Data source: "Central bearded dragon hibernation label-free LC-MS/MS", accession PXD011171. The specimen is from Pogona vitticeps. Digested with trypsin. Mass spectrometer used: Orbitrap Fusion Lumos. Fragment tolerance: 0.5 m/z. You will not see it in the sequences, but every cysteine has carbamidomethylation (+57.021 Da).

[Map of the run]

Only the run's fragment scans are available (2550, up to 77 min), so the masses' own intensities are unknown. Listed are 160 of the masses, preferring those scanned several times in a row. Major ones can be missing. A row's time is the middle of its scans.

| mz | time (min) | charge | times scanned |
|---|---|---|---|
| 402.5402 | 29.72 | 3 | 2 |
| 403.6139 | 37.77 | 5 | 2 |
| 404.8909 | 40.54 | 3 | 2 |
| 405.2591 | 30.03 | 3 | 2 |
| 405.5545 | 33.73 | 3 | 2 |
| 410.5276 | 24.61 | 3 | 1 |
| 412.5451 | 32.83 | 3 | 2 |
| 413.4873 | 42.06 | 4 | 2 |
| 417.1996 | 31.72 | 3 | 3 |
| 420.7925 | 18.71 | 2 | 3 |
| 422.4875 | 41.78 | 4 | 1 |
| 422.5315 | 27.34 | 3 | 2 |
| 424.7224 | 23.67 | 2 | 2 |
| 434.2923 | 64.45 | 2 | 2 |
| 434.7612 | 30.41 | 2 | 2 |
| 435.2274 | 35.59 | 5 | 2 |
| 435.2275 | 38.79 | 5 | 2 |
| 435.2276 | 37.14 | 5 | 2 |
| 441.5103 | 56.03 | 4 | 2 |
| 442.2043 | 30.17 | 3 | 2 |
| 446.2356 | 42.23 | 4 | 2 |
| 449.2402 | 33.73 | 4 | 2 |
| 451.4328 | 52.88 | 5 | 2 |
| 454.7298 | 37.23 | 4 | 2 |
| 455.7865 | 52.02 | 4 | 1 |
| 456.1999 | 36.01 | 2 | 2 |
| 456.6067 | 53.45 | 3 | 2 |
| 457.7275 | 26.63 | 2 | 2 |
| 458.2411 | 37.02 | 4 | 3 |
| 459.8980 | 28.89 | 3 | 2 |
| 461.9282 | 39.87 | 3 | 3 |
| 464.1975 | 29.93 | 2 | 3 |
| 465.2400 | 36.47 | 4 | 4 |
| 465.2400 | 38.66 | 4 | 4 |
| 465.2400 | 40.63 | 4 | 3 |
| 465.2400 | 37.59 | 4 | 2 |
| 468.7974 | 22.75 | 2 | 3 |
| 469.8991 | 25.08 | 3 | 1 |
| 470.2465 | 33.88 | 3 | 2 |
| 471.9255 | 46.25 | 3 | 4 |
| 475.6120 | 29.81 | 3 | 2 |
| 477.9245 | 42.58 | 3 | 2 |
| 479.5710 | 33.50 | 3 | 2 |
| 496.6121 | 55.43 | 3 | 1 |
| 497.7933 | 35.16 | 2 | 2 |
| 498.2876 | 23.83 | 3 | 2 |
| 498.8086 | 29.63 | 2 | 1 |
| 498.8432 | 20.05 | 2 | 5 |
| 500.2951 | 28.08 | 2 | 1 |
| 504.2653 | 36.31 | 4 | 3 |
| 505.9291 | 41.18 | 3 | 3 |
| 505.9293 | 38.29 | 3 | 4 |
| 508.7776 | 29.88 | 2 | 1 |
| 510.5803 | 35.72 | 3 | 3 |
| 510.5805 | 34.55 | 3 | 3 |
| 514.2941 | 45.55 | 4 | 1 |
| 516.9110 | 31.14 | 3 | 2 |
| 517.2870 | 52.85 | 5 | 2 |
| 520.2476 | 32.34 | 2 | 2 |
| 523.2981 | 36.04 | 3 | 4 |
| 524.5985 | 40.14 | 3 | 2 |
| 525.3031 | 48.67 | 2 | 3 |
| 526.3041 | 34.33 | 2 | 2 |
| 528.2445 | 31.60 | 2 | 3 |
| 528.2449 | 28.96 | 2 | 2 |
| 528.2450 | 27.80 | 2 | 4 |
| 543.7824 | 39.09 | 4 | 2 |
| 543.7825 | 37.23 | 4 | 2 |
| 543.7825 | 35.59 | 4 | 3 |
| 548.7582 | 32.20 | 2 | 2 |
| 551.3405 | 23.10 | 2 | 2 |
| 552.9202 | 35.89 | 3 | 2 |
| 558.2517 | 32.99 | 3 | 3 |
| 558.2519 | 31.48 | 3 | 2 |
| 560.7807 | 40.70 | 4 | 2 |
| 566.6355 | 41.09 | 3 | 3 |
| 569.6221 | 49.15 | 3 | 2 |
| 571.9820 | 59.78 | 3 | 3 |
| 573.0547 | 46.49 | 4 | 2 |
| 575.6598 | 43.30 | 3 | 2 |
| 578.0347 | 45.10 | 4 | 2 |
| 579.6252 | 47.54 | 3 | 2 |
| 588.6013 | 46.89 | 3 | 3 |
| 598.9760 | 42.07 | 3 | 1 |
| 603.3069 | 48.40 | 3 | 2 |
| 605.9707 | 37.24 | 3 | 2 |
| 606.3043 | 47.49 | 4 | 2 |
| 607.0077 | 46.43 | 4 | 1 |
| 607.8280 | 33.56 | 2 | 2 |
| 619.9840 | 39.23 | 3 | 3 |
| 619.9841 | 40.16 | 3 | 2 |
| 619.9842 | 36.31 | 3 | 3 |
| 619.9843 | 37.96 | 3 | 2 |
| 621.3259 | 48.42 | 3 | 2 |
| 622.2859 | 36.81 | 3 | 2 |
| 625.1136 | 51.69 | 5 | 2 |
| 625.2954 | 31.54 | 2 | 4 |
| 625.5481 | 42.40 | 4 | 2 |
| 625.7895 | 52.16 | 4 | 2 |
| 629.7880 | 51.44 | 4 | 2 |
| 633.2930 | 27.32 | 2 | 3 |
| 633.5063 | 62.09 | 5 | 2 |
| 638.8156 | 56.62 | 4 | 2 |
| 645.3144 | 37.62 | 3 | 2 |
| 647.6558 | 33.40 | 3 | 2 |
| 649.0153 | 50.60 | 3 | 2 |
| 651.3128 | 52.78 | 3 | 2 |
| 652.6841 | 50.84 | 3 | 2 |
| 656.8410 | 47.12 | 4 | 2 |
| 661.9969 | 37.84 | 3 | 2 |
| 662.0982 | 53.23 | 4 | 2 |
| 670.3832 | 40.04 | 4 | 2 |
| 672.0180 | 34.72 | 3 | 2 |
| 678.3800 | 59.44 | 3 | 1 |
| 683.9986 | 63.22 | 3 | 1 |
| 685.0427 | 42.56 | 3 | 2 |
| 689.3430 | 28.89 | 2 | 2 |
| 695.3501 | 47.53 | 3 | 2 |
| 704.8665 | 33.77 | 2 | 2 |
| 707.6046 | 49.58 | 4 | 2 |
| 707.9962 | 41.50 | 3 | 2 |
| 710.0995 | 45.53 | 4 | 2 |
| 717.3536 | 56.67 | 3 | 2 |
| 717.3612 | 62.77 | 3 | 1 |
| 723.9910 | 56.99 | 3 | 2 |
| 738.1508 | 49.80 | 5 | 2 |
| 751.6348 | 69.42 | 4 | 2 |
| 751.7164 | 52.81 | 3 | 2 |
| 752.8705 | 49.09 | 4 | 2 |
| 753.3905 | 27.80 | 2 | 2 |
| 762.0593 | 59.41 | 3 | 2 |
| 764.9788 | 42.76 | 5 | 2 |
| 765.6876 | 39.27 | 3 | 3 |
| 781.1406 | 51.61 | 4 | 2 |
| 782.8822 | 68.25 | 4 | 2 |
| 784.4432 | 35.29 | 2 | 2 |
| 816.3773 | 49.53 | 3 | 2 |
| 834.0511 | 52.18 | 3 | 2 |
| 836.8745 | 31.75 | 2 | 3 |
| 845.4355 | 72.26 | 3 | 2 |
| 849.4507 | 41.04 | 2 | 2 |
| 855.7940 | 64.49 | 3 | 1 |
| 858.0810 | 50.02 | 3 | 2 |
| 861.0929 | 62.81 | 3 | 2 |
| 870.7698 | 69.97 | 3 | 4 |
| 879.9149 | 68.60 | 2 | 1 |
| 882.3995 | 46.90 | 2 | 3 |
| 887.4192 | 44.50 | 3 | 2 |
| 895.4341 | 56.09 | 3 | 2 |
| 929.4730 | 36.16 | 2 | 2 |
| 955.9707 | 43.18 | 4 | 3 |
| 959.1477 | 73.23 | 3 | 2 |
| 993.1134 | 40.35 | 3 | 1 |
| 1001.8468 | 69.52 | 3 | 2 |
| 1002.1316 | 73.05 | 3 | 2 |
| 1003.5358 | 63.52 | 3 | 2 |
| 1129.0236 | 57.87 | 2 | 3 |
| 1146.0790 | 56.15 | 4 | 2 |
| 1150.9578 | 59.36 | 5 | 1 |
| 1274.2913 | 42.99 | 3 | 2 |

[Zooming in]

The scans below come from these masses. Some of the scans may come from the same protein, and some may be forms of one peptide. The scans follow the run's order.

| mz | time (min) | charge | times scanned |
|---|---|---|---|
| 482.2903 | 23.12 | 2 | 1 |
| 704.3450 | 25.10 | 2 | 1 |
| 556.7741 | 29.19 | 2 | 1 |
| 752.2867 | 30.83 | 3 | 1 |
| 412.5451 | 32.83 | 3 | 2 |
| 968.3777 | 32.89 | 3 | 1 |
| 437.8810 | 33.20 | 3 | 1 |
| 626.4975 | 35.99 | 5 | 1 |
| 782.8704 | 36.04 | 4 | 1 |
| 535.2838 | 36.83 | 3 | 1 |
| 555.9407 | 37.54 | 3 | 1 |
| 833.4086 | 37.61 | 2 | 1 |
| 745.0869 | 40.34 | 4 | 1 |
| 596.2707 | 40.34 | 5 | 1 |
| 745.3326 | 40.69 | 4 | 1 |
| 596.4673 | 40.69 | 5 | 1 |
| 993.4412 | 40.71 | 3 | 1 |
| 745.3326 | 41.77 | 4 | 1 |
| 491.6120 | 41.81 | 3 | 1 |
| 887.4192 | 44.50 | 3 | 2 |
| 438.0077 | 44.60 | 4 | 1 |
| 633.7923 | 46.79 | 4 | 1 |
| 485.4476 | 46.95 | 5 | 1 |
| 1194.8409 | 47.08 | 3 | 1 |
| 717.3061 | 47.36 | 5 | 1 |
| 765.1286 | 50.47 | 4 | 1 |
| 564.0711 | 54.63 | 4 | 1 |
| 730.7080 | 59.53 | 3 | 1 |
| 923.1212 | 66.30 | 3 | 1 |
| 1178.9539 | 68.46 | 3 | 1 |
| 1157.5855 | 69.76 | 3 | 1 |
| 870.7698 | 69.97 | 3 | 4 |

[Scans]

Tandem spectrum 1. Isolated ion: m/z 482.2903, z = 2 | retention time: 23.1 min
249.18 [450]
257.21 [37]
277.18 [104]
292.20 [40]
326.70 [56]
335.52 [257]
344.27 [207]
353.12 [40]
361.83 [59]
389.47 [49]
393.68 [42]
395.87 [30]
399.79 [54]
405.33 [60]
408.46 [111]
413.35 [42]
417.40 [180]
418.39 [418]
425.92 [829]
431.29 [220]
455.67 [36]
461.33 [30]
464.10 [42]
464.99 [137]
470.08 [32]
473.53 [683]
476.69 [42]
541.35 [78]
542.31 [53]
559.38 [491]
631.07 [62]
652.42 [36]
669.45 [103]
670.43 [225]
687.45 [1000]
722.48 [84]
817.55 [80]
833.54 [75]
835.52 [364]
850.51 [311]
Putative peptide: LYQKRQK
Match probability: 0.98
Fragment assignments: 249.18 a2, 257.21 y2-H2O, 277.18 b2, 344.27 y5(2+), 405.33 b3, 413.35 y3-H2O, 425.92 y6(2+), 431.29 y3, 473.53 p-H2O(2+), 541.35 y4-H2O, 559.38 y4, 669.45 y5-H2O, 670.43 y5-NH3, 687.45 y5, 817.55 b6, 833.54 y6-NH3, 850.51 y6

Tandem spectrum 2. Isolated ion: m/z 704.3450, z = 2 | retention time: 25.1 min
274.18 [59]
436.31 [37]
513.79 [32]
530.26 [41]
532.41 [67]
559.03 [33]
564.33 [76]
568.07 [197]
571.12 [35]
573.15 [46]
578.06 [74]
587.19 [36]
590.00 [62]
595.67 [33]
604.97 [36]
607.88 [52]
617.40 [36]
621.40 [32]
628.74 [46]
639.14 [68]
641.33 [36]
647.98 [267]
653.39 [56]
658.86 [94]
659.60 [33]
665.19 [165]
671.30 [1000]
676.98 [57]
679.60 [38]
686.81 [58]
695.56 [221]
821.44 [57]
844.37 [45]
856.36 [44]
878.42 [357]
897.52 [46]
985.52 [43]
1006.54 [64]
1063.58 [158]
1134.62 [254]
Putative peptide: LCAGKGQEKCTR
Match probability: 0.99
Fragment assignments: 274.18 b2, 436.31 y3, 530.26 b5, 532.41 y9(2+), 564.33 y4, 568.07 y10(2+), 587.19 b6, 647.98 y11(2+), 695.56 p-H2O(2+), 821.44 y6, 844.37 b8, 878.42 y7, 1006.54 y8, 1063.58 y9, 1134.62 y10

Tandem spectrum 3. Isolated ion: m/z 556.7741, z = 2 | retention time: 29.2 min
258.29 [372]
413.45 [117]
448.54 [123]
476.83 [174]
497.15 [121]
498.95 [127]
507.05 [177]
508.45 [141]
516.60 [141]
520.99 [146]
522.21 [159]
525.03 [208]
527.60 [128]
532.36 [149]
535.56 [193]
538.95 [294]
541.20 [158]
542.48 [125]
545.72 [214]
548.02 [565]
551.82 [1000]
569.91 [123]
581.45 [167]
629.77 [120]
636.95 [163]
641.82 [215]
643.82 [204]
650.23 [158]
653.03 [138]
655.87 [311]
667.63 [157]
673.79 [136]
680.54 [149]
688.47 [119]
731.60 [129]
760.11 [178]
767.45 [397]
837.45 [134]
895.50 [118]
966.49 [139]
Putative peptide: CGKSVYAAEK
Match probability: 0.99
Fragment assignments: 448.54 y8(2+), 476.83 y9(2+), 532.36 b5, 548.02 p-H2O(2+), 581.45 y5, 680.54 y6, 767.45 y7, 837.45 b8, 895.50 y8, 966.49 b9

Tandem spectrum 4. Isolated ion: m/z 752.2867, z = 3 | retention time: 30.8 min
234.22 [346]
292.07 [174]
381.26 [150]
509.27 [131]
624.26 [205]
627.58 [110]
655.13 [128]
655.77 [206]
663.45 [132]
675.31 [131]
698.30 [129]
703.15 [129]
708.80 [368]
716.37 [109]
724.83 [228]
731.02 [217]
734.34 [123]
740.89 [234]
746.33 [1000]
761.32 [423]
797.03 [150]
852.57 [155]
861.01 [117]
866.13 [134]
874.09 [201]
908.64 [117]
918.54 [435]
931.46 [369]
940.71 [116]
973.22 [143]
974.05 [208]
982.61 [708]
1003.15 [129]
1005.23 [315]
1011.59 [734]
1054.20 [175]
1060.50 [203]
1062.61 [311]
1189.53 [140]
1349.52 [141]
Putative peptide: MCKDQNECEEGIHDCDSK
Match probability: 0.99
Fragment assignments: 234.22 y2, 292.07 b2, 381.26 y6(2+), 509.27 y4, 624.26 y5, 675.31 y11(2+), 708.80 y17(3+), 731.02 y12-H2O(2+), 746.33 p-H2O(3+), 761.32 y6, 797.03 y13(2+), 861.01 y14(2+), 874.09 b14(2+), 918.54 y15(2+), 931.46 y8, 982.61 y16(2+), 1011.59 b16(2+), 1060.50 y9, 1062.61 y17(2+), 1189.53 y10, 1349.52 y11

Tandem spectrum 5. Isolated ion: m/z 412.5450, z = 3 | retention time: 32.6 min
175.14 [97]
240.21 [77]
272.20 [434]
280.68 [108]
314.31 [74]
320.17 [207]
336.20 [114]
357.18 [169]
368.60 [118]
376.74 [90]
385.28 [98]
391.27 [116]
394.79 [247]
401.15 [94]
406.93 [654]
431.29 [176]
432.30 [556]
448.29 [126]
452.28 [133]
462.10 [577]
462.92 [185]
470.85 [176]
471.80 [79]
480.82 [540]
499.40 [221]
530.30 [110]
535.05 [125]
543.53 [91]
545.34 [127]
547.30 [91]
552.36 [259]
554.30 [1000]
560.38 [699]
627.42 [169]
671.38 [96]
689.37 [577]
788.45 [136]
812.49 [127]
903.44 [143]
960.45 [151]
Putative peptide: KFGDVEKCPR
Match probability: 0.99
Fragment assignments: 175.14 y1, 272.20 y2, 280.68 y4(2+), 336.20 y5-H2O(2+), 394.79 y6(2+), 406.93 p-H2O(3+), 431.29 b4-NH3, 432.30 y3, 448.29 b4, 452.28 y7(2+), 480.82 y8(2+), 530.30 b5-NH3, 545.34 y9-H2O(2+), 547.30 b5, 554.30 y9(2+), 560.38 y4, 671.38 y5-H2O, 689.37 y5, 788.45 y6, 903.44 y7, 960.45 y8

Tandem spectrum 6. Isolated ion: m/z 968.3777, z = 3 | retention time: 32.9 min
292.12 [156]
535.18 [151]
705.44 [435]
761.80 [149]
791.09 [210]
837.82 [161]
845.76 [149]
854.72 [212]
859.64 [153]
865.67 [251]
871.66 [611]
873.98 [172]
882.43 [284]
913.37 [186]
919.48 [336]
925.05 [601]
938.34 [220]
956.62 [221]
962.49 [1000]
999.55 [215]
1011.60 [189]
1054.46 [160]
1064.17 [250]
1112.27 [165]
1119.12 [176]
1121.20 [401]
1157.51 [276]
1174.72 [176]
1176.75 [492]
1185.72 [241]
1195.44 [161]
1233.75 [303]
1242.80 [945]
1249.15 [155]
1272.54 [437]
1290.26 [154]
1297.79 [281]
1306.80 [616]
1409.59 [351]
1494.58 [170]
Relative to scan 4, this peptide measures about 648.27 Da heavier. The peaks in common include that scan's b2, b14(2+) and b16(2+). Shifted by that mass, divided by the ion's charge: that scan's y2 to 882.43 (y7 here), y4 to 1157.51 (y9 here), y5 to 1272.54 (y10 here), y6 to 1409.59 (y11 here), y6(2+) to 705.44 (y11(2+) here).
Putative peptide: MCKDQNECEEGIHDCDSKQMTCK
Match probability: 0.99
Fragment assignments: 292.12 b2, 535.18 b4, 705.44 y11(2+), 761.80 y12(2+), 854.72 y14(2+), 871.66 y21(3+), 873.98 b14(2+), 882.43 y7, 919.48 y15(2+), 925.05 y22(3+), 962.49 p-H2O(3+), 999.55 y16(2+), 1011.60 b16(2+), 1064.17 y17(2+), 1119.12 b18(2+), 1121.20 y18(2+), 1157.51 y9, 1195.44 b9, 1233.75 y20-H2O(2+), 1242.80 y20(2+), 1272.54 y10, 1290.26 b21-H2O(2+), 1297.79 y21-H2O(2+), 1306.80 y21(2+), 1409.59 y11, 1494.58 b12

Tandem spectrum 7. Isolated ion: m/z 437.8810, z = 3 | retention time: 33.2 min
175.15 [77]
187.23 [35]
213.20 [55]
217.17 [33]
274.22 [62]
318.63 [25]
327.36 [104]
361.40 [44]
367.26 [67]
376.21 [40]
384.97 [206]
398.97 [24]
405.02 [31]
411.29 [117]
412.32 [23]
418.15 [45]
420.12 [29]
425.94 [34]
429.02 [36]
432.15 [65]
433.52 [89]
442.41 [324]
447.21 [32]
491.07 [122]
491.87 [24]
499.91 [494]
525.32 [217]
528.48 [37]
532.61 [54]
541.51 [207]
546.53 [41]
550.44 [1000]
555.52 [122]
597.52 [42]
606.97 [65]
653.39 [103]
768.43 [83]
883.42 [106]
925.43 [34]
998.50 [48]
Putative peptide: [Acetyl]-GLTDDDKNHVR
Match probability: 0.99
Fragment assignments: 175.15 y1, 213.20 b2, 274.22 y2, 327.36 y5(2+), 384.97 y6(2+), 411.29 y3, 412.32 y3+i, 433.52 y7-H2O(2+), 442.41 y7(2+), 491.07 y8-H2O(2+) or y8-NH3(2+), 499.91 y8(2+), 525.32 y4, 541.51 y9-H2O(2+), 550.44 y9(2+), 606.97 y10(2+), 653.39 y5, 768.43 y6, 883.42 y7, 998.50 y8

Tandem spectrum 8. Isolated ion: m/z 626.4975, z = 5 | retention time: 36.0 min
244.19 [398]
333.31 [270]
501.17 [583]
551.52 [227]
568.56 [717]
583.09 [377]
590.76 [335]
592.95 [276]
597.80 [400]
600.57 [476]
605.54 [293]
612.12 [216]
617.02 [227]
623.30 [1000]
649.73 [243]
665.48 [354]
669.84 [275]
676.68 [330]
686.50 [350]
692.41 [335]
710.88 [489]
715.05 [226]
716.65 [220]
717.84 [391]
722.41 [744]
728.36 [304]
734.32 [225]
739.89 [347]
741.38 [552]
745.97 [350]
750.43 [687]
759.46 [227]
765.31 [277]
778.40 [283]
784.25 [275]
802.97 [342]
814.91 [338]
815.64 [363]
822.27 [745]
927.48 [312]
Putative peptide: MSAHNAEWKENSQDGPHSAASGGGGPPKVPK
Match probability: 0.99
Fragment assignments: 244.19 y2, 333.31 y6(2+), 501.17 y17(3+), 568.56 y5, 592.95 b10(2+), 605.54 y14(2+), 623.30 p-H2O(5+), 665.48 y6, 669.84 b18(3+), 722.41 y16(2+) or y7, 741.38 b7, 765.31 b22(3+), 784.25 b23(3+), 814.91 b14(2+), 822.27 b25(3+), 927.48 b8

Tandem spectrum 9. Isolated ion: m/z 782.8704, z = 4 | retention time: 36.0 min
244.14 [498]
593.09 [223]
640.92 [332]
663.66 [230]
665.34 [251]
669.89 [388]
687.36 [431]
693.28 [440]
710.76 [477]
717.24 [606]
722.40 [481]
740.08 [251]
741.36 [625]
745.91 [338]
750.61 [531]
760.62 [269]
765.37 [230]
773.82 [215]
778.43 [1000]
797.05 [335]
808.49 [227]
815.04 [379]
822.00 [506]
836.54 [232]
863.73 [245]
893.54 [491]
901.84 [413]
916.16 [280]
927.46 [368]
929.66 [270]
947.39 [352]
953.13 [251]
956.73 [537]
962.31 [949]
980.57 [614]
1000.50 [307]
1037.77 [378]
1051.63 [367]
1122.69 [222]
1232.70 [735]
Same neutral mass as scan 8, in a different charge state and at about the same time. Recurring here: scan 8's b7, b8, b10(2+), b14(2+), b18(3+), b22(3+), b25(3+) and y2.
Putative peptide: MSAHNAEWKENSQDGPHSAASGGGGPPKVPK
Match probability: 0.99
Fragment assignments: 244.14 y2, 593.09 b10(2+), 669.89 b18(3+), 693.28 b12(2+) or b19(3+), 717.24 b20(3+), 722.40 y7 or y16(2+), 741.36 b7, 765.37 b22(3+), 778.43 p-H2O(4+), 797.05 y24(3+), 808.49 y18(2+), 815.04 b14(2+), 822.00 b25(3+), 836.54 y9, 863.73 y26(3+) or y19-H2O(2+), 893.54 y10, 901.84 y27(3+), 916.16 y20(2+), 927.46 b8, 929.66 b28(3+), 947.39 y28(3+), 980.57 y11, 1037.77 y22(2+), 1051.63 y12, 1122.69 y13, 1232.70 b25(2+)

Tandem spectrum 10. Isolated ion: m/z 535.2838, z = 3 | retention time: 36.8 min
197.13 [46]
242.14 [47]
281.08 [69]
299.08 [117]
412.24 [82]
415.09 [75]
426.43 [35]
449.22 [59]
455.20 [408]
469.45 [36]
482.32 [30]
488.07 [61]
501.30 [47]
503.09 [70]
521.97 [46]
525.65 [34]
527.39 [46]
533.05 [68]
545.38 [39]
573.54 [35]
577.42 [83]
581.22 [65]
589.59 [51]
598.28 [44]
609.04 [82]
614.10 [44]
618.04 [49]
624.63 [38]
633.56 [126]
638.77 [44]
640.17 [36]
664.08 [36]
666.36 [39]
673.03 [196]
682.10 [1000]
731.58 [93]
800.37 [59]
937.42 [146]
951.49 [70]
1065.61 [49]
Putative peptide: AAVPSIKHCLDHGAK
Match probability: 0.99
Fragment assignments: 242.14 b3, 412.24 y4, 455.20 y12(3+), 469.45 y8(2+), 527.39 y5, 633.56 y11(2+), 673.03 y12-H2O(2+), 682.10 y12(2+), 731.58 y13(2+), 800.37 y7, 937.42 y8, 1065.61 y9

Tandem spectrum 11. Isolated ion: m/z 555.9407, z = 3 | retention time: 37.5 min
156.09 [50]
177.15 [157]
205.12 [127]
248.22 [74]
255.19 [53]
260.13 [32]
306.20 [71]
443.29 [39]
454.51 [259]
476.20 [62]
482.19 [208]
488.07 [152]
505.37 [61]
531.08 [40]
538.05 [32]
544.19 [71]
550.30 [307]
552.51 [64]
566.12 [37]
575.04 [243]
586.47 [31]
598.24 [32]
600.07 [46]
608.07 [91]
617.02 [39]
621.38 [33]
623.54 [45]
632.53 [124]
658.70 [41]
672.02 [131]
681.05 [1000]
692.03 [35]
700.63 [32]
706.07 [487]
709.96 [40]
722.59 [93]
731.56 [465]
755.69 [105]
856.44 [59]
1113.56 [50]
Putative peptide: GFTPDGRDLSDKETK
Match probability: 0.99
Fragment assignments: 177.15 a2, 205.12 b2, 248.22 y2, 306.20 b3, 454.51 y12(3+), 488.07 y13(3+), 505.37 y4, 550.30 p-H2O(3+), 575.04 y10(2+), 623.54 y11-H2O(2+), 632.53 y11(2+), 672.02 y12-H2O(2+), 681.05 y12(2+), 709.96 b13(2+), 722.59 y13-H2O(2+), 731.56 y13(2+)

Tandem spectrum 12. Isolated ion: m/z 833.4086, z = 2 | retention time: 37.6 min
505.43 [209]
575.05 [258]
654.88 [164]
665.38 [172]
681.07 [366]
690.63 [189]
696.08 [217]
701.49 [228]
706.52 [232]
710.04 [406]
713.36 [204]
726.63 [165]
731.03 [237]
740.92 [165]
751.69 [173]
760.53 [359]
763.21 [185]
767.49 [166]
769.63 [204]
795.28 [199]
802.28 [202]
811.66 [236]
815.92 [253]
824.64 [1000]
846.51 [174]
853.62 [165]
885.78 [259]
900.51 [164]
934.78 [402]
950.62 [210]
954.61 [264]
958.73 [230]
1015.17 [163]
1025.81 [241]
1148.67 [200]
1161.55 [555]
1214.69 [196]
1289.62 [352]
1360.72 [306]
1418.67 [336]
Same neutral mass as scan 11, at another charge and at about the same time. Shared peaks include scan 11's b13(2+), y4, y10(2+) and y12(2+).
Putative peptide: GFTPDGRDLSDKETK
Match probability: 0.99
Fragment assignments: 505.43 y4, 575.05 y10(2+), 681.07 y12(2+), 710.04 b13(2+), 713.36 b7-H2O, 760.53 b14(2+), 824.64 p-H2O(2+), 846.51 b8, 1148.67 y10, 1161.55 b11, 1289.62 b12, 1360.72 y12, 1418.67 b13

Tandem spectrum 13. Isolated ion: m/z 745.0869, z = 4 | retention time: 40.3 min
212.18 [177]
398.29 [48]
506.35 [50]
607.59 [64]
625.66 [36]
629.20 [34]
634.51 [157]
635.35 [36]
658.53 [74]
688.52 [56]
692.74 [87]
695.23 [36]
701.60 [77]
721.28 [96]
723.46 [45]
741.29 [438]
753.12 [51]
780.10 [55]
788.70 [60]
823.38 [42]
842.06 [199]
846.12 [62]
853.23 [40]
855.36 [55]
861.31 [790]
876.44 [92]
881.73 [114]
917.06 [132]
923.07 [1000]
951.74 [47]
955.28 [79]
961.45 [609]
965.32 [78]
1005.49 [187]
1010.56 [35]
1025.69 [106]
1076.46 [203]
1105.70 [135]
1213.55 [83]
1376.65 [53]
Putative peptide: PNWGGGAKCGACGKTVYHAEEIQCNGR
Match probability: 0.99
Fragment assignments: 212.18 b2, 398.29 b3, 506.35 y4, 607.59 y10(2+), 692.74 b14-H2O(2+) or b14-NH3(2+), 842.06 y23(3+), 853.23 y14(2+), 876.44 y7, 881.73 y15(2+), 923.07 y25(3+), 951.74 b18(2+), 961.45 y16(2+), 1005.49 y8, 1025.69 y18(2+), 1076.46 y9, 1105.70 y19(2+), 1213.55 y10, 1376.65 y11

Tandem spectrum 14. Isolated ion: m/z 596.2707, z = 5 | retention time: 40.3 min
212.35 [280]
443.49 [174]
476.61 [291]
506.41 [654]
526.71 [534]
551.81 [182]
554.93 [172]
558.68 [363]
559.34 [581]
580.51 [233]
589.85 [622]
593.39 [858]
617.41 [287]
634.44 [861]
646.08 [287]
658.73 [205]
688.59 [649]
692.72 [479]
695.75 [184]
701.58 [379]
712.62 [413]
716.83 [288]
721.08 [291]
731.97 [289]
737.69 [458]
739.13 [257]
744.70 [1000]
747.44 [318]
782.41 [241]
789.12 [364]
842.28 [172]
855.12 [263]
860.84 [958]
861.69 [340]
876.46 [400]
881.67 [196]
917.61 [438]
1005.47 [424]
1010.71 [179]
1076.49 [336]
Same neutral mass as scan 13, in a different charge state and at about the same time. Shared peaks include that scan's y4, y7, y8, y9 and y15(2+).
Putative peptide: PNWGGGAKCGACGKTVYHAEEIQCNGR
Match probability: 0.90
Fragment assignments: 506.41 y4, 617.41 y5-NH3, 634.44 y5, 701.58 b14(2+), 737.69 y19(3+), 744.70 b21(3+), 747.44 y6, 782.41 b22(3+), 789.12 y13(2+), 860.84 y24(3+), 876.46 y7, 881.67 y15(2+), 1005.47 y8, 1076.49 y9

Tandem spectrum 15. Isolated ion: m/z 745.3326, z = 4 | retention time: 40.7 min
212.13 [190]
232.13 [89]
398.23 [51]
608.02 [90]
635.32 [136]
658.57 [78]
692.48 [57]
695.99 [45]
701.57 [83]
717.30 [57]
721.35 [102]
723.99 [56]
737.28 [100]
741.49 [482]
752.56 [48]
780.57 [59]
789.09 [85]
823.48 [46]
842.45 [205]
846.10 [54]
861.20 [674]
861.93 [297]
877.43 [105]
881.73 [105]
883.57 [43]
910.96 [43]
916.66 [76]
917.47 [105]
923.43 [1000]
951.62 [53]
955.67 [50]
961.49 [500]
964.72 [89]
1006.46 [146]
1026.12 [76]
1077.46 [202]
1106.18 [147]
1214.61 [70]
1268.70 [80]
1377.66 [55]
Against scan 13, this peptide measures about 0.98 Da heavier. Recurring here: scan 13's b3, b18(2+), y10(2+), y15(2+), y18(2+), y19(2+), y23(3+) and y25(3+).
Putative peptide: PNWGGGAKCGACGKTVYHAEEIQCN[Deamidated]GR
Match probability: 0.95
Close rivals: PNWGGGAKCGACGKTVYHAEEIQ[Deamidated]CNGR (prob. 0.05)
The peaks do not settle the modification site.
Fragment assignments, assuming the first: 212.13 b2, 232.13 y2, 398.23 b3, 608.02 y10(2+), 635.32 y5, 692.48 b14-H2O(2+), 701.57 b14(2+) or b20(3+), 789.09 y13(2+), 842.45 y23(3+), 861.20 y24(3+), 877.43 y7, 881.73 y15(2+), 917.47 y25-H2O(3+) or y25-NH3(3+), 923.43 y25(3+), 951.62 b18(2+), 961.49 y26(3+) or y16(2+), 1006.46 y8, 1026.12 y18(2+), 1077.46 y9, 1106.18 y19(2+), 1214.61 y10, 1377.66 y11

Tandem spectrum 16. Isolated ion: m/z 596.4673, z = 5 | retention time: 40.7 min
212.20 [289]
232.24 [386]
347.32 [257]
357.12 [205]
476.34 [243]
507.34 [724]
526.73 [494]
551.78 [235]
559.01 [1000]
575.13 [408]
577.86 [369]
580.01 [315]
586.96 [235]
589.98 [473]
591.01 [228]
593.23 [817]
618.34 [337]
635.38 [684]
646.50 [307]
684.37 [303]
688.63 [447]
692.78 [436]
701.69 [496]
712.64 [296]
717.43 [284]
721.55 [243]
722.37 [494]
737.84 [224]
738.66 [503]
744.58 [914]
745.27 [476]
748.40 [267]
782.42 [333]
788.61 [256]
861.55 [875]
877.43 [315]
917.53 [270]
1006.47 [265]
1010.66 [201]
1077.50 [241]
Same neutral mass as scan 15, in a different charge state and at about the same time. The peaks in common include that scan's b2, y2, y5, y7, y8 and y9.
Putative peptide: PNWGGGAKCGACGKTVYHAEEIQCN[Deamidated]GR
Match probability: 0.98
Fragment assignments: 212.20 b2, 232.24 y2, 347.32 y3, 507.34 y4, 526.73 y13(3+), 593.23 p-H2O(5+), 635.38 y5, 684.37 y18(3+), 701.69 b14(2+) or b20(3+), 737.84 y19(3+), 744.58 b21(3+), 748.40 y6, 782.42 b22(3+), 877.43 y7, 1006.47 y8, 1077.50 y9

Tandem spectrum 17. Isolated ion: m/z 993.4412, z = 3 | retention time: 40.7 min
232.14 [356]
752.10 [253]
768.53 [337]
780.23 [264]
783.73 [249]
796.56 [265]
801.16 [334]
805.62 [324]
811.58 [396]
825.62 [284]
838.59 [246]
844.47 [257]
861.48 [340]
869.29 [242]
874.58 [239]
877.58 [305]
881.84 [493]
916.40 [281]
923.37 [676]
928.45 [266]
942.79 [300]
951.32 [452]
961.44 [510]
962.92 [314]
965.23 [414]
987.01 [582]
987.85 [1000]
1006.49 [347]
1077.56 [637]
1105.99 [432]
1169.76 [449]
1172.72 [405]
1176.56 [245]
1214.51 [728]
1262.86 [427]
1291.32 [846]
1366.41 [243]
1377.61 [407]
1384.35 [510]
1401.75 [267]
The same neutral mass as scan 15, in a different charge state and at about the same time. The peaks in common include scan 15's y8, y9, y10, y11, y15(2+), y19(2+), y24(3+) and y25(3+).
Putative peptide: PNWGGGAKCGACGKTVYHAEEIQCN[Deamidated]GR
Match probability: 0.98
Fragment assignments: 232.14 y2, 752.10 b15(2+), 768.53 b8, 844.47 y14-H2O(2+), 861.48 y24(3+), 877.58 y7, 881.84 y15(2+), 923.37 y25(3+), 928.45 b9, 951.32 b18(2+), 961.44 y26(3+), 987.01 b19(2+), 987.85 p-H2O(3+), 1006.49 y8, 1077.56 y9, 1105.99 y19(2+), 1172.72 b22(2+), 1214.51 y10, 1262.86 y23(2+), 1291.32 y24(2+), 1377.61 y11, 1384.35 y25(2+), 1401.75 b14

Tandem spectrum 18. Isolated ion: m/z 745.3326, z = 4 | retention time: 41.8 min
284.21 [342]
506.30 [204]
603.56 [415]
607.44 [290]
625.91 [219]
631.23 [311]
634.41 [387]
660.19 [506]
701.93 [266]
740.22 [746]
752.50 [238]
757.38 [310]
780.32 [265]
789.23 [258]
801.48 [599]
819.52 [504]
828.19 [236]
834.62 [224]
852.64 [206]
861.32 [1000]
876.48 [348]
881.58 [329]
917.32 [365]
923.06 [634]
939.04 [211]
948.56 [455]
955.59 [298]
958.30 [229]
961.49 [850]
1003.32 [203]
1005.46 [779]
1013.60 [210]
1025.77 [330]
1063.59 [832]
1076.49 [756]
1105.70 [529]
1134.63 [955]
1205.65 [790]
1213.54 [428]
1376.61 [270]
The same precursor as scan 15. A modification may sit on another residue here, which would move the fragments between the two sites. Recurring here: that scan's y13(2+), y15(2+), y18(2+), y19(2+) and y25(3+).
Putative peptide: PN[Deamidated]WGGGAKCGACGKTVYHAEEIQCNGR
Match probability: 0.80
Fragment assignments: 506.30 y4, 607.44 y10(2+), 634.41 y5, 701.93 b14(2+), 752.50 b15(2+), 789.23 y13(2+), 852.64 y14(2+), 876.48 y7, 881.58 y15(2+), 923.06 y25(3+), 961.49 y16(2+), 1005.46 y8, 1025.77 y18(2+), 1076.49 y9, 1105.70 y19(2+), 1213.54 y10, 1376.61 y11

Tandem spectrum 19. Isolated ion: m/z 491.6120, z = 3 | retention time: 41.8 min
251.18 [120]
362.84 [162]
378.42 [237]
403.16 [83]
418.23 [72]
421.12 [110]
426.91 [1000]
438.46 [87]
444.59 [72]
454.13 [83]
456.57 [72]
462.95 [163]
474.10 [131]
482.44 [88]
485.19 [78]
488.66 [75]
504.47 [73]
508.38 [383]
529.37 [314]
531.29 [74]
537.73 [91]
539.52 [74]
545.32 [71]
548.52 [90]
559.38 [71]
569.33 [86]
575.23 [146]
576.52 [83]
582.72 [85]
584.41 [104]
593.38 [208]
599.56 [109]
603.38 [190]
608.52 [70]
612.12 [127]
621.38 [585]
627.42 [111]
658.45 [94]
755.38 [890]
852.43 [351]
Putative peptide: HLTVGLPPEPREK
Match probability: 0.99
Fragment assignments: 251.18 b2, 378.42 y6(2+), 426.91 y7(2+), 508.38 b5, 529.37 y4, 599.56 b11(2+), 612.12 y11(2+), 621.38 b6, 658.45 y5, 755.38 y6, 852.43 y7

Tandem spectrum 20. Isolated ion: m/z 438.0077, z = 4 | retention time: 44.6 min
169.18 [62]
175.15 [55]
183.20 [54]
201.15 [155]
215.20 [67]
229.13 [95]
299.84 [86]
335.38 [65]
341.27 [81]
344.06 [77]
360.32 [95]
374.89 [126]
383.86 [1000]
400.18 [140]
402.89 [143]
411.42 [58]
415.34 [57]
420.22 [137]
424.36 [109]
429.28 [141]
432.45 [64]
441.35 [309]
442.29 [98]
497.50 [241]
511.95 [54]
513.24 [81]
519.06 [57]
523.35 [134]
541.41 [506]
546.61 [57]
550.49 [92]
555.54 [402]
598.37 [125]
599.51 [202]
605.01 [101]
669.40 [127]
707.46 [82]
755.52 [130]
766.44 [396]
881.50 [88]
Putative peptide: KLVTVVDLDPATHGKR
Match probability: 0.99
Fragment assignments: 175.15 y1, 299.84 y5(2+), 335.38 y6(2+), 341.27 b3, 360.32 y3, 383.86 y7(2+), 424.36 b4-H2O, 432.45 y8-H2O(2+), 441.35 y8(2+), 523.35 b5-H2O, 541.41 b5, 555.54 y10(2+), 598.37 y5, 605.01 y11(2+), 669.40 y6, 755.52 b7, 766.44 y7, 881.50 y8

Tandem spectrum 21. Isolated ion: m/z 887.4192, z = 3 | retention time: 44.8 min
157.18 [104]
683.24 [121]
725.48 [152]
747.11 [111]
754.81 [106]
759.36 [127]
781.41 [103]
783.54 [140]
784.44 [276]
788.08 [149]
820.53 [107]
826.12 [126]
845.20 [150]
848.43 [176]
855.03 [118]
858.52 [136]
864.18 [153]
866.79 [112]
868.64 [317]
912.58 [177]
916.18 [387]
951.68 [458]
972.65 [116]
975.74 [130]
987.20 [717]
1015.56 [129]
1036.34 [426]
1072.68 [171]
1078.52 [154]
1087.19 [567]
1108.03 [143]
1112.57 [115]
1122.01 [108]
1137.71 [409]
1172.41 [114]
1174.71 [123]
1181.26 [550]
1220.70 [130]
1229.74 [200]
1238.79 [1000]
Putative peptide: ALDSTTVAAHESEIYCKTCYGRK
Match probability: 0.99
Fragment assignments: 157.18 a2, 683.24 y5, 725.48 y18(3+), 759.36 b8, 784.44 y6, 788.08 y20(3+), 864.18 y22(3+), 912.58 y7, 916.18 y14(2+), 951.68 y15(2+), 987.20 y16(2+), 1036.34 y17(2+), 1072.68 y8, 1087.19 y18(2+), 1137.71 y19(2+), 1181.26 y20(2+), 1229.74 y21-H2O(2+), 1238.79 y21(2+)

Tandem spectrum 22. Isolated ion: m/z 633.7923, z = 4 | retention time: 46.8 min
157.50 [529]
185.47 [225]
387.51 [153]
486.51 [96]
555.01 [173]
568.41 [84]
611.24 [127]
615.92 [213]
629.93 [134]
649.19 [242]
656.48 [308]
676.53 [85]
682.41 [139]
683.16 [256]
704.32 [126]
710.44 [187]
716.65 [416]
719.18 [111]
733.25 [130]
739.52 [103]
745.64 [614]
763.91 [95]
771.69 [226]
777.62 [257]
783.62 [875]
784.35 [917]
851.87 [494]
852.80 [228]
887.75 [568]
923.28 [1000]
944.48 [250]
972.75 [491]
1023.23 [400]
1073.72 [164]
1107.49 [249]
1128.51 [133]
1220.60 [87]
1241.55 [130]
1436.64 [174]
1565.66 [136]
Relative to scan 21, this peptide measures about 128.10 Da lighter. Shifted by that mass, divided by the ion's charge: scan 21's y6 to 656.48 (y5 here), y7 to 784.35 (y6 here), y8 to 944.48 (y7 here), y14(2+) to 851.87 (y13(2+) here), y15(2+) to 887.75 (y14(2+) here).
Putative peptide: ALDSTTVAAHESEIYCKTCYGR
Match probability: 0.99
Fragment assignments: 568.41 y13(3+), 611.24 y9(2+), 615.92 y15(3+), 656.48 y5, 682.41 y17(3+), 704.32 b14-H2O(2+), 719.18 y11(2+), 783.62 y12(2+) or y20(3+), 784.35 y6, 851.87 y13(2+), 887.75 y14(2+), 923.28 y15(2+), 944.48 y7, 972.75 y16(2+), 1023.23 y17(2+), 1073.72 y18(2+), 1107.49 y8, 1220.60 y9, 1436.64 y11, 1565.66 y12

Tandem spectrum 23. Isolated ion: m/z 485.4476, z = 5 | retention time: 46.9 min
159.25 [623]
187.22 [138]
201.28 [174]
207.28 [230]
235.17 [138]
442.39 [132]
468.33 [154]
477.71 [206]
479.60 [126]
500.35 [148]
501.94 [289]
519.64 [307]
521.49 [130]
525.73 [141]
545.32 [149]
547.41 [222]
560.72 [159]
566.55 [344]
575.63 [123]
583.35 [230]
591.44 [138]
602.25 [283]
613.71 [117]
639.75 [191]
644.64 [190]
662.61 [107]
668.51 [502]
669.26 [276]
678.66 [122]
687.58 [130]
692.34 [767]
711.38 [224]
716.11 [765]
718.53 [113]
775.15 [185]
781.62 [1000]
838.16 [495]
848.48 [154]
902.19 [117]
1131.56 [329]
Putative peptide: SVYAAEKIMGGGKPWHKTCFR
Match probability: 0.99
Fragment assignments: 159.25 imm W, 187.22 b2, 477.71 y12(3+), 521.49 y13(3+), 525.73 b10(2+), 545.32 b11-H2O(2+), 566.55 y8(2+), 583.35 y4, 668.51 y17(3+), 687.58 y11(2+), 692.34 y18(3+), 711.38 y5, 716.11 y12(2+), 781.62 y13(2+), 838.16 y14(2+), 848.48 y6, 902.19 y15(2+), 1131.56 y8

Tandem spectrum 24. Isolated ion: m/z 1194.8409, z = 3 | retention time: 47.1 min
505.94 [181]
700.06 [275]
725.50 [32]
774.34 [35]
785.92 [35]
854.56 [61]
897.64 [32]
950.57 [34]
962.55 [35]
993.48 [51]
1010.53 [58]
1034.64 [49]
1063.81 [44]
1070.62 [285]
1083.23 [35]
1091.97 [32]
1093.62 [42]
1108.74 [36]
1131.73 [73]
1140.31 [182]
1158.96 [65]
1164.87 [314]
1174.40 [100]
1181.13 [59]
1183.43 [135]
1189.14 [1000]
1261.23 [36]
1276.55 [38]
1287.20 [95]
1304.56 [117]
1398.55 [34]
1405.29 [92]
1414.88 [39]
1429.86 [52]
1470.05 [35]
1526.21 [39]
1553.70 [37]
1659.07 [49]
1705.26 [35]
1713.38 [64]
Putative peptide: CVDRNECQEIPNICSHGDCIDREGGYICR
Match probability: 0.90
Fragment assignments: 505.94 y8(2+), 700.06 y11(2+), 725.50 y6, 774.34 b6, 785.92 y13(2+), 993.48 y8-NH3, 1010.53 y8, 1034.64 y17(2+), 1070.62 y26(3+), 1140.31 y19(2+), 1164.87 b19-NH3(2+), 1174.40 b9-NH3, 1189.14 p-H2O(3+), 1261.23 y21(2+), 1276.55 a10, 1287.20 b21(2+), 1304.56 b10, 1398.55 y11, 1405.29 y23(2+), 1429.86 b23(2+), 1470.05 y24(2+), 1553.70 y13-NH3

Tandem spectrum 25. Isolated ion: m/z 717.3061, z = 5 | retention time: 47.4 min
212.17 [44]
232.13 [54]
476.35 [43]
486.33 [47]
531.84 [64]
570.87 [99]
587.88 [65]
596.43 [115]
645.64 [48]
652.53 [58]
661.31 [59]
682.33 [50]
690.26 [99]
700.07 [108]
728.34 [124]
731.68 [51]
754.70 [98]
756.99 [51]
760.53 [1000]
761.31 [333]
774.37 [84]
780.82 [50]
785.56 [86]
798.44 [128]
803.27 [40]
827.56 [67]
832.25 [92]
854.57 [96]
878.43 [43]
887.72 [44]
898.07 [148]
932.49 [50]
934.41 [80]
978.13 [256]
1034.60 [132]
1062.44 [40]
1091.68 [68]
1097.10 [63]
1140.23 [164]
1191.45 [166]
Same neutral mass as scan 24, at another charge and at about the same time. Shared peaks include scan 24's b6, y11(2+), y17(2+) and y19(2+).
Putative peptide: CVDRNECQEIPNICSHGDCIDREGGYICR
Match probability: 0.99
Fragment assignments: 232.13 a2, 531.84 b8(2+), 596.43 b9(2+), 690.26 y17(3+), 700.07 y11(2+), 728.34 y18(3+), 760.53 y19(3+), 774.37 b6, 798.44 y20(3+), 854.57 y7 or y14(2+), 898.07 y15(2+), 934.41 b7, 978.13 y16(2+), 1034.60 y17(2+), 1062.44 b8, 1091.68 y18(2+), 1140.23 y19(2+), 1191.45 b9

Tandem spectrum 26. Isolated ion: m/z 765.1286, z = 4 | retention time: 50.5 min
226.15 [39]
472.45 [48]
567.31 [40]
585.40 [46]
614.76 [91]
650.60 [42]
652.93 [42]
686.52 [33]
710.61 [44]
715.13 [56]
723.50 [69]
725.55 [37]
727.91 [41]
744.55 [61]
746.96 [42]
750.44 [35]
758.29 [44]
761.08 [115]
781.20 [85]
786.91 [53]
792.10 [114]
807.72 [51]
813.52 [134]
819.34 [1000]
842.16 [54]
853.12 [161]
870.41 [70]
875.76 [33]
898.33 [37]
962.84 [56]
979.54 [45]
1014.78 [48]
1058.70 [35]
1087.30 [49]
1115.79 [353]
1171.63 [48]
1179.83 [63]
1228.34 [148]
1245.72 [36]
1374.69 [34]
Putative peptide: IATESTPQGGSAYIVHAEGDEWGTKVTPR
Match probability: 0.99
Fragment assignments: 472.45 y4, 585.40 b6-H2O, 723.50 y13(2+), 758.29 y7, 781.20 y22-NH3(3+) or y22-H2O(3+), 786.91 y22(3+), 792.10 y14(2+), 813.52 y23-NH3(3+) or y23-H2O(3+), 819.34 y23(3+), 853.12 y24(3+), 979.54 y17(2+), 1058.70 y19(2+), 1087.30 y20(2+), 1115.79 y21(2+), 1179.83 y22(2+), 1228.34 y23(2+), 1374.69 y12

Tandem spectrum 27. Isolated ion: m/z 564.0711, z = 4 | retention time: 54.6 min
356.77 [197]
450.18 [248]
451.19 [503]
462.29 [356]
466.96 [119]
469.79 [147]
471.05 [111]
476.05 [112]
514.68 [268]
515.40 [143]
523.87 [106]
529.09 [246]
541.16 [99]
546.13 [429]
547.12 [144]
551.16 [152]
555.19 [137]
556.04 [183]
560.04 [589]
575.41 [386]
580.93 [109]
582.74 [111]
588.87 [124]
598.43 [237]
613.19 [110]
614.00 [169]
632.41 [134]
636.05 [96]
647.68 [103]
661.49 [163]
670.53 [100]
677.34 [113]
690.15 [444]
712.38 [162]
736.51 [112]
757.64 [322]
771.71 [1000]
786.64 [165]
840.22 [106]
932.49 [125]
Putative peptide: RVQRFVLEPPVGYHLISSR
Match probability: 0.99
Fragment assignments: 356.77 y6(2+), 462.29 y4, 466.96 y8(2+), 575.41 y5, 661.49 b11(2+), 690.15 b12(2+), 712.38 y6, 771.71 b13(2+), 786.64 b6, 840.22 b14(2+), 932.49 y8

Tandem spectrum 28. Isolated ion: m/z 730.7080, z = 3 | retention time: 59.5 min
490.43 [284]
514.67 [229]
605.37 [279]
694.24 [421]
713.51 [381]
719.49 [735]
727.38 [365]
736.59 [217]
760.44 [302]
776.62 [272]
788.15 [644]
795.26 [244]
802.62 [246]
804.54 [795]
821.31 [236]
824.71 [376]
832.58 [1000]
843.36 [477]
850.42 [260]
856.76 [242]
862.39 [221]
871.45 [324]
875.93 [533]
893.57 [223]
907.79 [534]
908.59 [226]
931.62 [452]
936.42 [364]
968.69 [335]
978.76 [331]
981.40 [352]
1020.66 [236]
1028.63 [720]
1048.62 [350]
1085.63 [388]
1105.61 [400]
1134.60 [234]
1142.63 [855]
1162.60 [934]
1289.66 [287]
Putative peptide: SFNRTPTPFGGPVLNDAFPR
Match probability: 0.99
Fragment assignments: 490.43 y4, 605.37 y5, 694.24 y13(2+), 719.49 y6, 736.59 b14(2+), 804.54 b7, 832.58 y7, 843.36 y16(2+), 931.62 y8, 978.76 y18(2+), 1020.66 a9, 1028.63 y9, 1048.62 b9, 1085.63 y10, 1105.61 b10, 1134.60 a11, 1142.63 y11, 1162.60 b11, 1289.66 y12

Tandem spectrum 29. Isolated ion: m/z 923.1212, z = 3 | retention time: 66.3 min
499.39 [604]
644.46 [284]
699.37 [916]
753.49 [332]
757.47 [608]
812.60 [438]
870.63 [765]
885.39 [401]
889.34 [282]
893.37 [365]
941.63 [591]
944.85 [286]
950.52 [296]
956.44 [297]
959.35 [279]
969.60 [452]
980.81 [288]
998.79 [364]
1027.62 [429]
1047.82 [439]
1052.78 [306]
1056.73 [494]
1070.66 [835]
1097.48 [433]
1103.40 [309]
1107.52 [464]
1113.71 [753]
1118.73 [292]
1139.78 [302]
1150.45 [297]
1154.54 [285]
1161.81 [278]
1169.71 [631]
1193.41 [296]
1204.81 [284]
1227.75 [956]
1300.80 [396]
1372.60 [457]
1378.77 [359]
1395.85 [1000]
Putative peptide: NCVGPEVEAACANPANGSVILLENLR
Match probability: 0.90
Fragment assignments: 644.46 y5, 757.47 y6, 870.63 y7, 885.39 b8, 956.44 b9, 969.60 y8, 1027.62 b10, 1056.73 y9, 1113.71 y10, 1227.75 y11, 1372.60 b13, 1395.85 y13

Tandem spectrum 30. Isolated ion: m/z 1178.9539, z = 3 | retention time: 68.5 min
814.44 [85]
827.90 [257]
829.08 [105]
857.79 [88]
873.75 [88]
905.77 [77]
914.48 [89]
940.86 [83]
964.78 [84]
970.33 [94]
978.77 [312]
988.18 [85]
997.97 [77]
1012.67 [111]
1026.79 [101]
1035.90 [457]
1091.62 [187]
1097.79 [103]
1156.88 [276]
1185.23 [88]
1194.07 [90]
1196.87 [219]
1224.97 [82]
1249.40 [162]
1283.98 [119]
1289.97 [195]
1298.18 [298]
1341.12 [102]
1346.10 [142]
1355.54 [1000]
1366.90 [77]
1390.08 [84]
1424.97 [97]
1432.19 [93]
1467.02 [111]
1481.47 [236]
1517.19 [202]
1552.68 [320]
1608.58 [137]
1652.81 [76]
Putative peptide: WNTEDKVSHVSTGGGASLELLEGKVLPGVAALSNV
Match probability: 0.99
Fragment assignments: 827.90 y9, 829.08 y9+i, 857.79 b17(2+), 873.75 b7, 940.86 y10, 978.77 b19(2+), 1091.62 b21(2+), 1097.79 b9, 1196.87 b10, 1224.97 y13, 1283.98 b11, 1346.10 b26-H2O(2+), 1366.90 b12-H2O, 1424.97 b13-NH3, 1432.19 b28(2+), 1467.02 y15, 1481.47 b29(2+), 1517.19 b30(2+), 1552.68 b31(2+), 1652.81 b33(2+)

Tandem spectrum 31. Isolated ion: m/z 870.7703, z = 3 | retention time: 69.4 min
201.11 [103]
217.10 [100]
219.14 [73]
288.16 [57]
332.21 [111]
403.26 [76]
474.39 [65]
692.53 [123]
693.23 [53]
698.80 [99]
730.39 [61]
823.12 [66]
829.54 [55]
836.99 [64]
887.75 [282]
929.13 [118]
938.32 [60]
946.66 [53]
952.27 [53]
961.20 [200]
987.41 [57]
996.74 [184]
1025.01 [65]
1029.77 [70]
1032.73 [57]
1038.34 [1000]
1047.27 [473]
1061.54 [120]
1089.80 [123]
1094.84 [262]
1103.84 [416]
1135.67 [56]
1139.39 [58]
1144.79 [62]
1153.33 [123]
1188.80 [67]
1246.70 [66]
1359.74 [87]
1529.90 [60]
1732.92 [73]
Putative peptide: AFLAAGDKDGDGKIGIDEFATLVAES
Match probability: 0.99
Fragment assignments: 201.11 b2-H2O, 217.10 y2-H2O, 219.14 b2, 288.16 y3-H2O, 332.21 b3, 403.26 b4, 474.39 b5, 692.53 b21-H2O(3+), 698.80 b21(3+), 823.12 b17(2+), 887.75 b18(2+), 946.66 b10, 961.20 b19(2+), 996.74 b20(2+), 1038.34 b21-H2O(2+), 1047.27 b21(2+), 1061.54 b11, 1094.84 b22-H2O(2+), 1103.84 b22(2+), 1153.33 b23(2+), 1188.80 b24(2+), 1246.70 b13, 1359.74 b14, 1529.90 b16

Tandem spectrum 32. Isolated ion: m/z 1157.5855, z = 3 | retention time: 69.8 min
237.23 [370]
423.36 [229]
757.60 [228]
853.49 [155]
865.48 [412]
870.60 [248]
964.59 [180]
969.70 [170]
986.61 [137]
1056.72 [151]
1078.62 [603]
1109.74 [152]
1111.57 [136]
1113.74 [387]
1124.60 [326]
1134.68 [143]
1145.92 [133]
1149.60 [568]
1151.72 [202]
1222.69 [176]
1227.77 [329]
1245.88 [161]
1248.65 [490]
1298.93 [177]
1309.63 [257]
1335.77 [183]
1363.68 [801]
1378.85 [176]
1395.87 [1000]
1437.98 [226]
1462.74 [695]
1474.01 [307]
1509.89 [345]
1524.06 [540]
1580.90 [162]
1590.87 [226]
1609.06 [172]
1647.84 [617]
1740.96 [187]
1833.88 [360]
Relative to scan 29, this peptide measures about 703.39 Da heavier. Shared peaks include scan 29's y6, y7, y8, y9, y10, y11 and y13.
Putative peptide: DVTFLKNCVGPEVEAACANPANGSVILLENLR
Match probability: 0.90
Close rivals: VHWTAEEKQLITSLWGKVDVANVGAECLCR with an M+1 precursor (prob. 0.05)
Another sequence also explains some of the peaks.
Fragment assignments, assuming the first: 757.60 y6, 853.49 y7-NH3, 870.60 y7, 969.70 y8, 1056.72 y9, 1111.57 y21-H2O(2+), 1113.74 y10, 1134.68 b10, 1151.72 p-H2O(3+), 1227.77 y11, 1298.93 y12, 1378.85 y13-NH3, 1395.87 y13, 1509.89 y14, 1580.90 y15, 1740.96 y16

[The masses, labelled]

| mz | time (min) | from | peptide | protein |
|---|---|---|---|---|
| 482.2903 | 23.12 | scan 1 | LYQKRQK | MYOZ3 |
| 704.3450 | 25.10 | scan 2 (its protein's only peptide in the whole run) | LCAGKGQEKCTR | Serotransferrin (A0A6J0T3Z2) (rests on one peptide) |
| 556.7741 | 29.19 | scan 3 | CGKSVYAAEK | CSRP3 |
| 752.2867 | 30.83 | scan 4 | MCKDQNECEEGIHDCDSK | FBN1 |
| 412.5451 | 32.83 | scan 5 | KFGDVEKCPR | CSRP3 |
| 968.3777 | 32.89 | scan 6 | MCKDQNECEEGIHDCDSKQMTCK | FBN1 |
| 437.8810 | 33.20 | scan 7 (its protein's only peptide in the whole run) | [Acetyl]-GLTDDDKNHVR | Hemoglobin subunit alpha-1-like (A0ABM5F137) (or a close relative) (rests on one peptide) |
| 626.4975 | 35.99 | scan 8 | MSAHNAEWKENSQDGPHSAASGGGGPPKVPK | MYOZ3 |
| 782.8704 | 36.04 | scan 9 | MSAHNAEWKENSQDGPHSAASGGGGPPKVPK | MYOZ3 |
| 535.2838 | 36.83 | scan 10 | AAVPSIKHCLDHGAK | PGK1 |
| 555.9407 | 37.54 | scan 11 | GFTPDGRDLSDKETK | PVALB |
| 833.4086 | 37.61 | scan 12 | GFTPDGRDLSDKETK | PVALB |
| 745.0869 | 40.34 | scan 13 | PNWGGGAKCGACGKTVYHAEEIQCNGR | CSRP3 |
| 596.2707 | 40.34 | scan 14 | PNWGGGAKCGACGKTVYHAEEIQCNGR | CSRP3 |
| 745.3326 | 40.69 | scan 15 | PNWGGGAKCGACGKTVYHAEEIQCN[Deamidated]GR (site uncertain) | CSRP3 |
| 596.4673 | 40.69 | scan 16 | PNWGGGAKCGACGKTVYHAEEIQCN[Deamidated]GR | CSRP3 |
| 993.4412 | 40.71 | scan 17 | PNWGGGAKCGACGKTVYHAEEIQCN[Deamidated]GR | CSRP3 |
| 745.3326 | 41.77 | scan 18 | PN[Deamidated]WGGGAKCGACGKTVYHAEEIQCNGR (uncertain) | CSRP3, if the peptide is right |
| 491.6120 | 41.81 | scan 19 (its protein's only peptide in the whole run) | HLTVGLPPEPREK | PHKA1 (rests on one peptide) |
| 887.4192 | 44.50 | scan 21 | ALDSTTVAAHESEIYCKTCYGRK | CSRP3 |
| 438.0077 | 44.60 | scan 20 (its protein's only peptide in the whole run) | KLVTVVDLDPATHGKR | Complement C3 (A0ABM5FQH8) (rests on one peptide) |
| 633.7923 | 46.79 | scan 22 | ALDSTTVAAHESEIYCKTCYGR | CSRP3 |
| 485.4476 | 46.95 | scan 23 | SVYAAEKIMGGGKPWHKTCFR | CSRP3 |
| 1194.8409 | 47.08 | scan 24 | CVDRNECQEIPNICSHGDCIDREGGYICR | FBN1 |
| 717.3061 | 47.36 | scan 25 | CVDRNECQEIPNICSHGDCIDREGGYICR | FBN1 |
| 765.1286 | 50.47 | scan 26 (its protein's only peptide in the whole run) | IATESTPQGGSAYIVHAEGDEWGTKVTPR | ACSF3 (rests on one peptide) |
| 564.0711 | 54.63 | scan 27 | RVQRFVLEPPVGYHLISSR | MYOZ3 |
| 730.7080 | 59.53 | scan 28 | SFNRTPTPFGGPVLNDAFPR | MYOZ3 |
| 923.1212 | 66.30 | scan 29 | NCVGPEVEAACANPANGSVILLENLR | PGK1 |
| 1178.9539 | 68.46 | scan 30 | WNTEDKVSHVSTGGGASLELLEGKVLPGVAALSNV | PGK1 |
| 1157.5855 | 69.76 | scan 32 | DVTFLKNCVGPEVEAACANPANGSVILLENLR | PGK1 |
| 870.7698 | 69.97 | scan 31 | AFLAAGDKDGDGKIGIDEFATLVAES | PVALB |

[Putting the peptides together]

- Scans 1, 8, 9, 27 and 28: 4 peptides of Myozenin-3 (MYOZ3, A0A6J0UYA4). These scans cover residues 59-84, 106-136 and 213-232 of its 272 residues.
- Scans 3, 5, 13, 14, 15, 16, 17, 21, 22 and 23: 6 peptides of Cysteine and glycine-rich protein 3 (CSRP3, A0A6J0SQ70). These scans cover residues 2-28, 43-65 and 114-147 of its 194 residues. Scan 18 may belong here too.
- Scans 4, 6, 24 and 25: 3 peptides of Fibrillin-1 isoform X1 (FBN1, A0ABM5EYF8). These scans cover residues 1896-1924 and 2293-2315 of its 2921 residues.
- Scans 10, 29, 30 and 32: 4 peptides of Phosphoglycerate kinase (PGK1, A0A6J0SUG5). These scans cover residues 42-56, 92-123 and 383-417 of its 417 residues.
- Scans 11, 12 and 31: 2 peptides of Parvalbumin (PVALB, A0A6J0T480). These scans cover residues 70-110 of its 110 residues.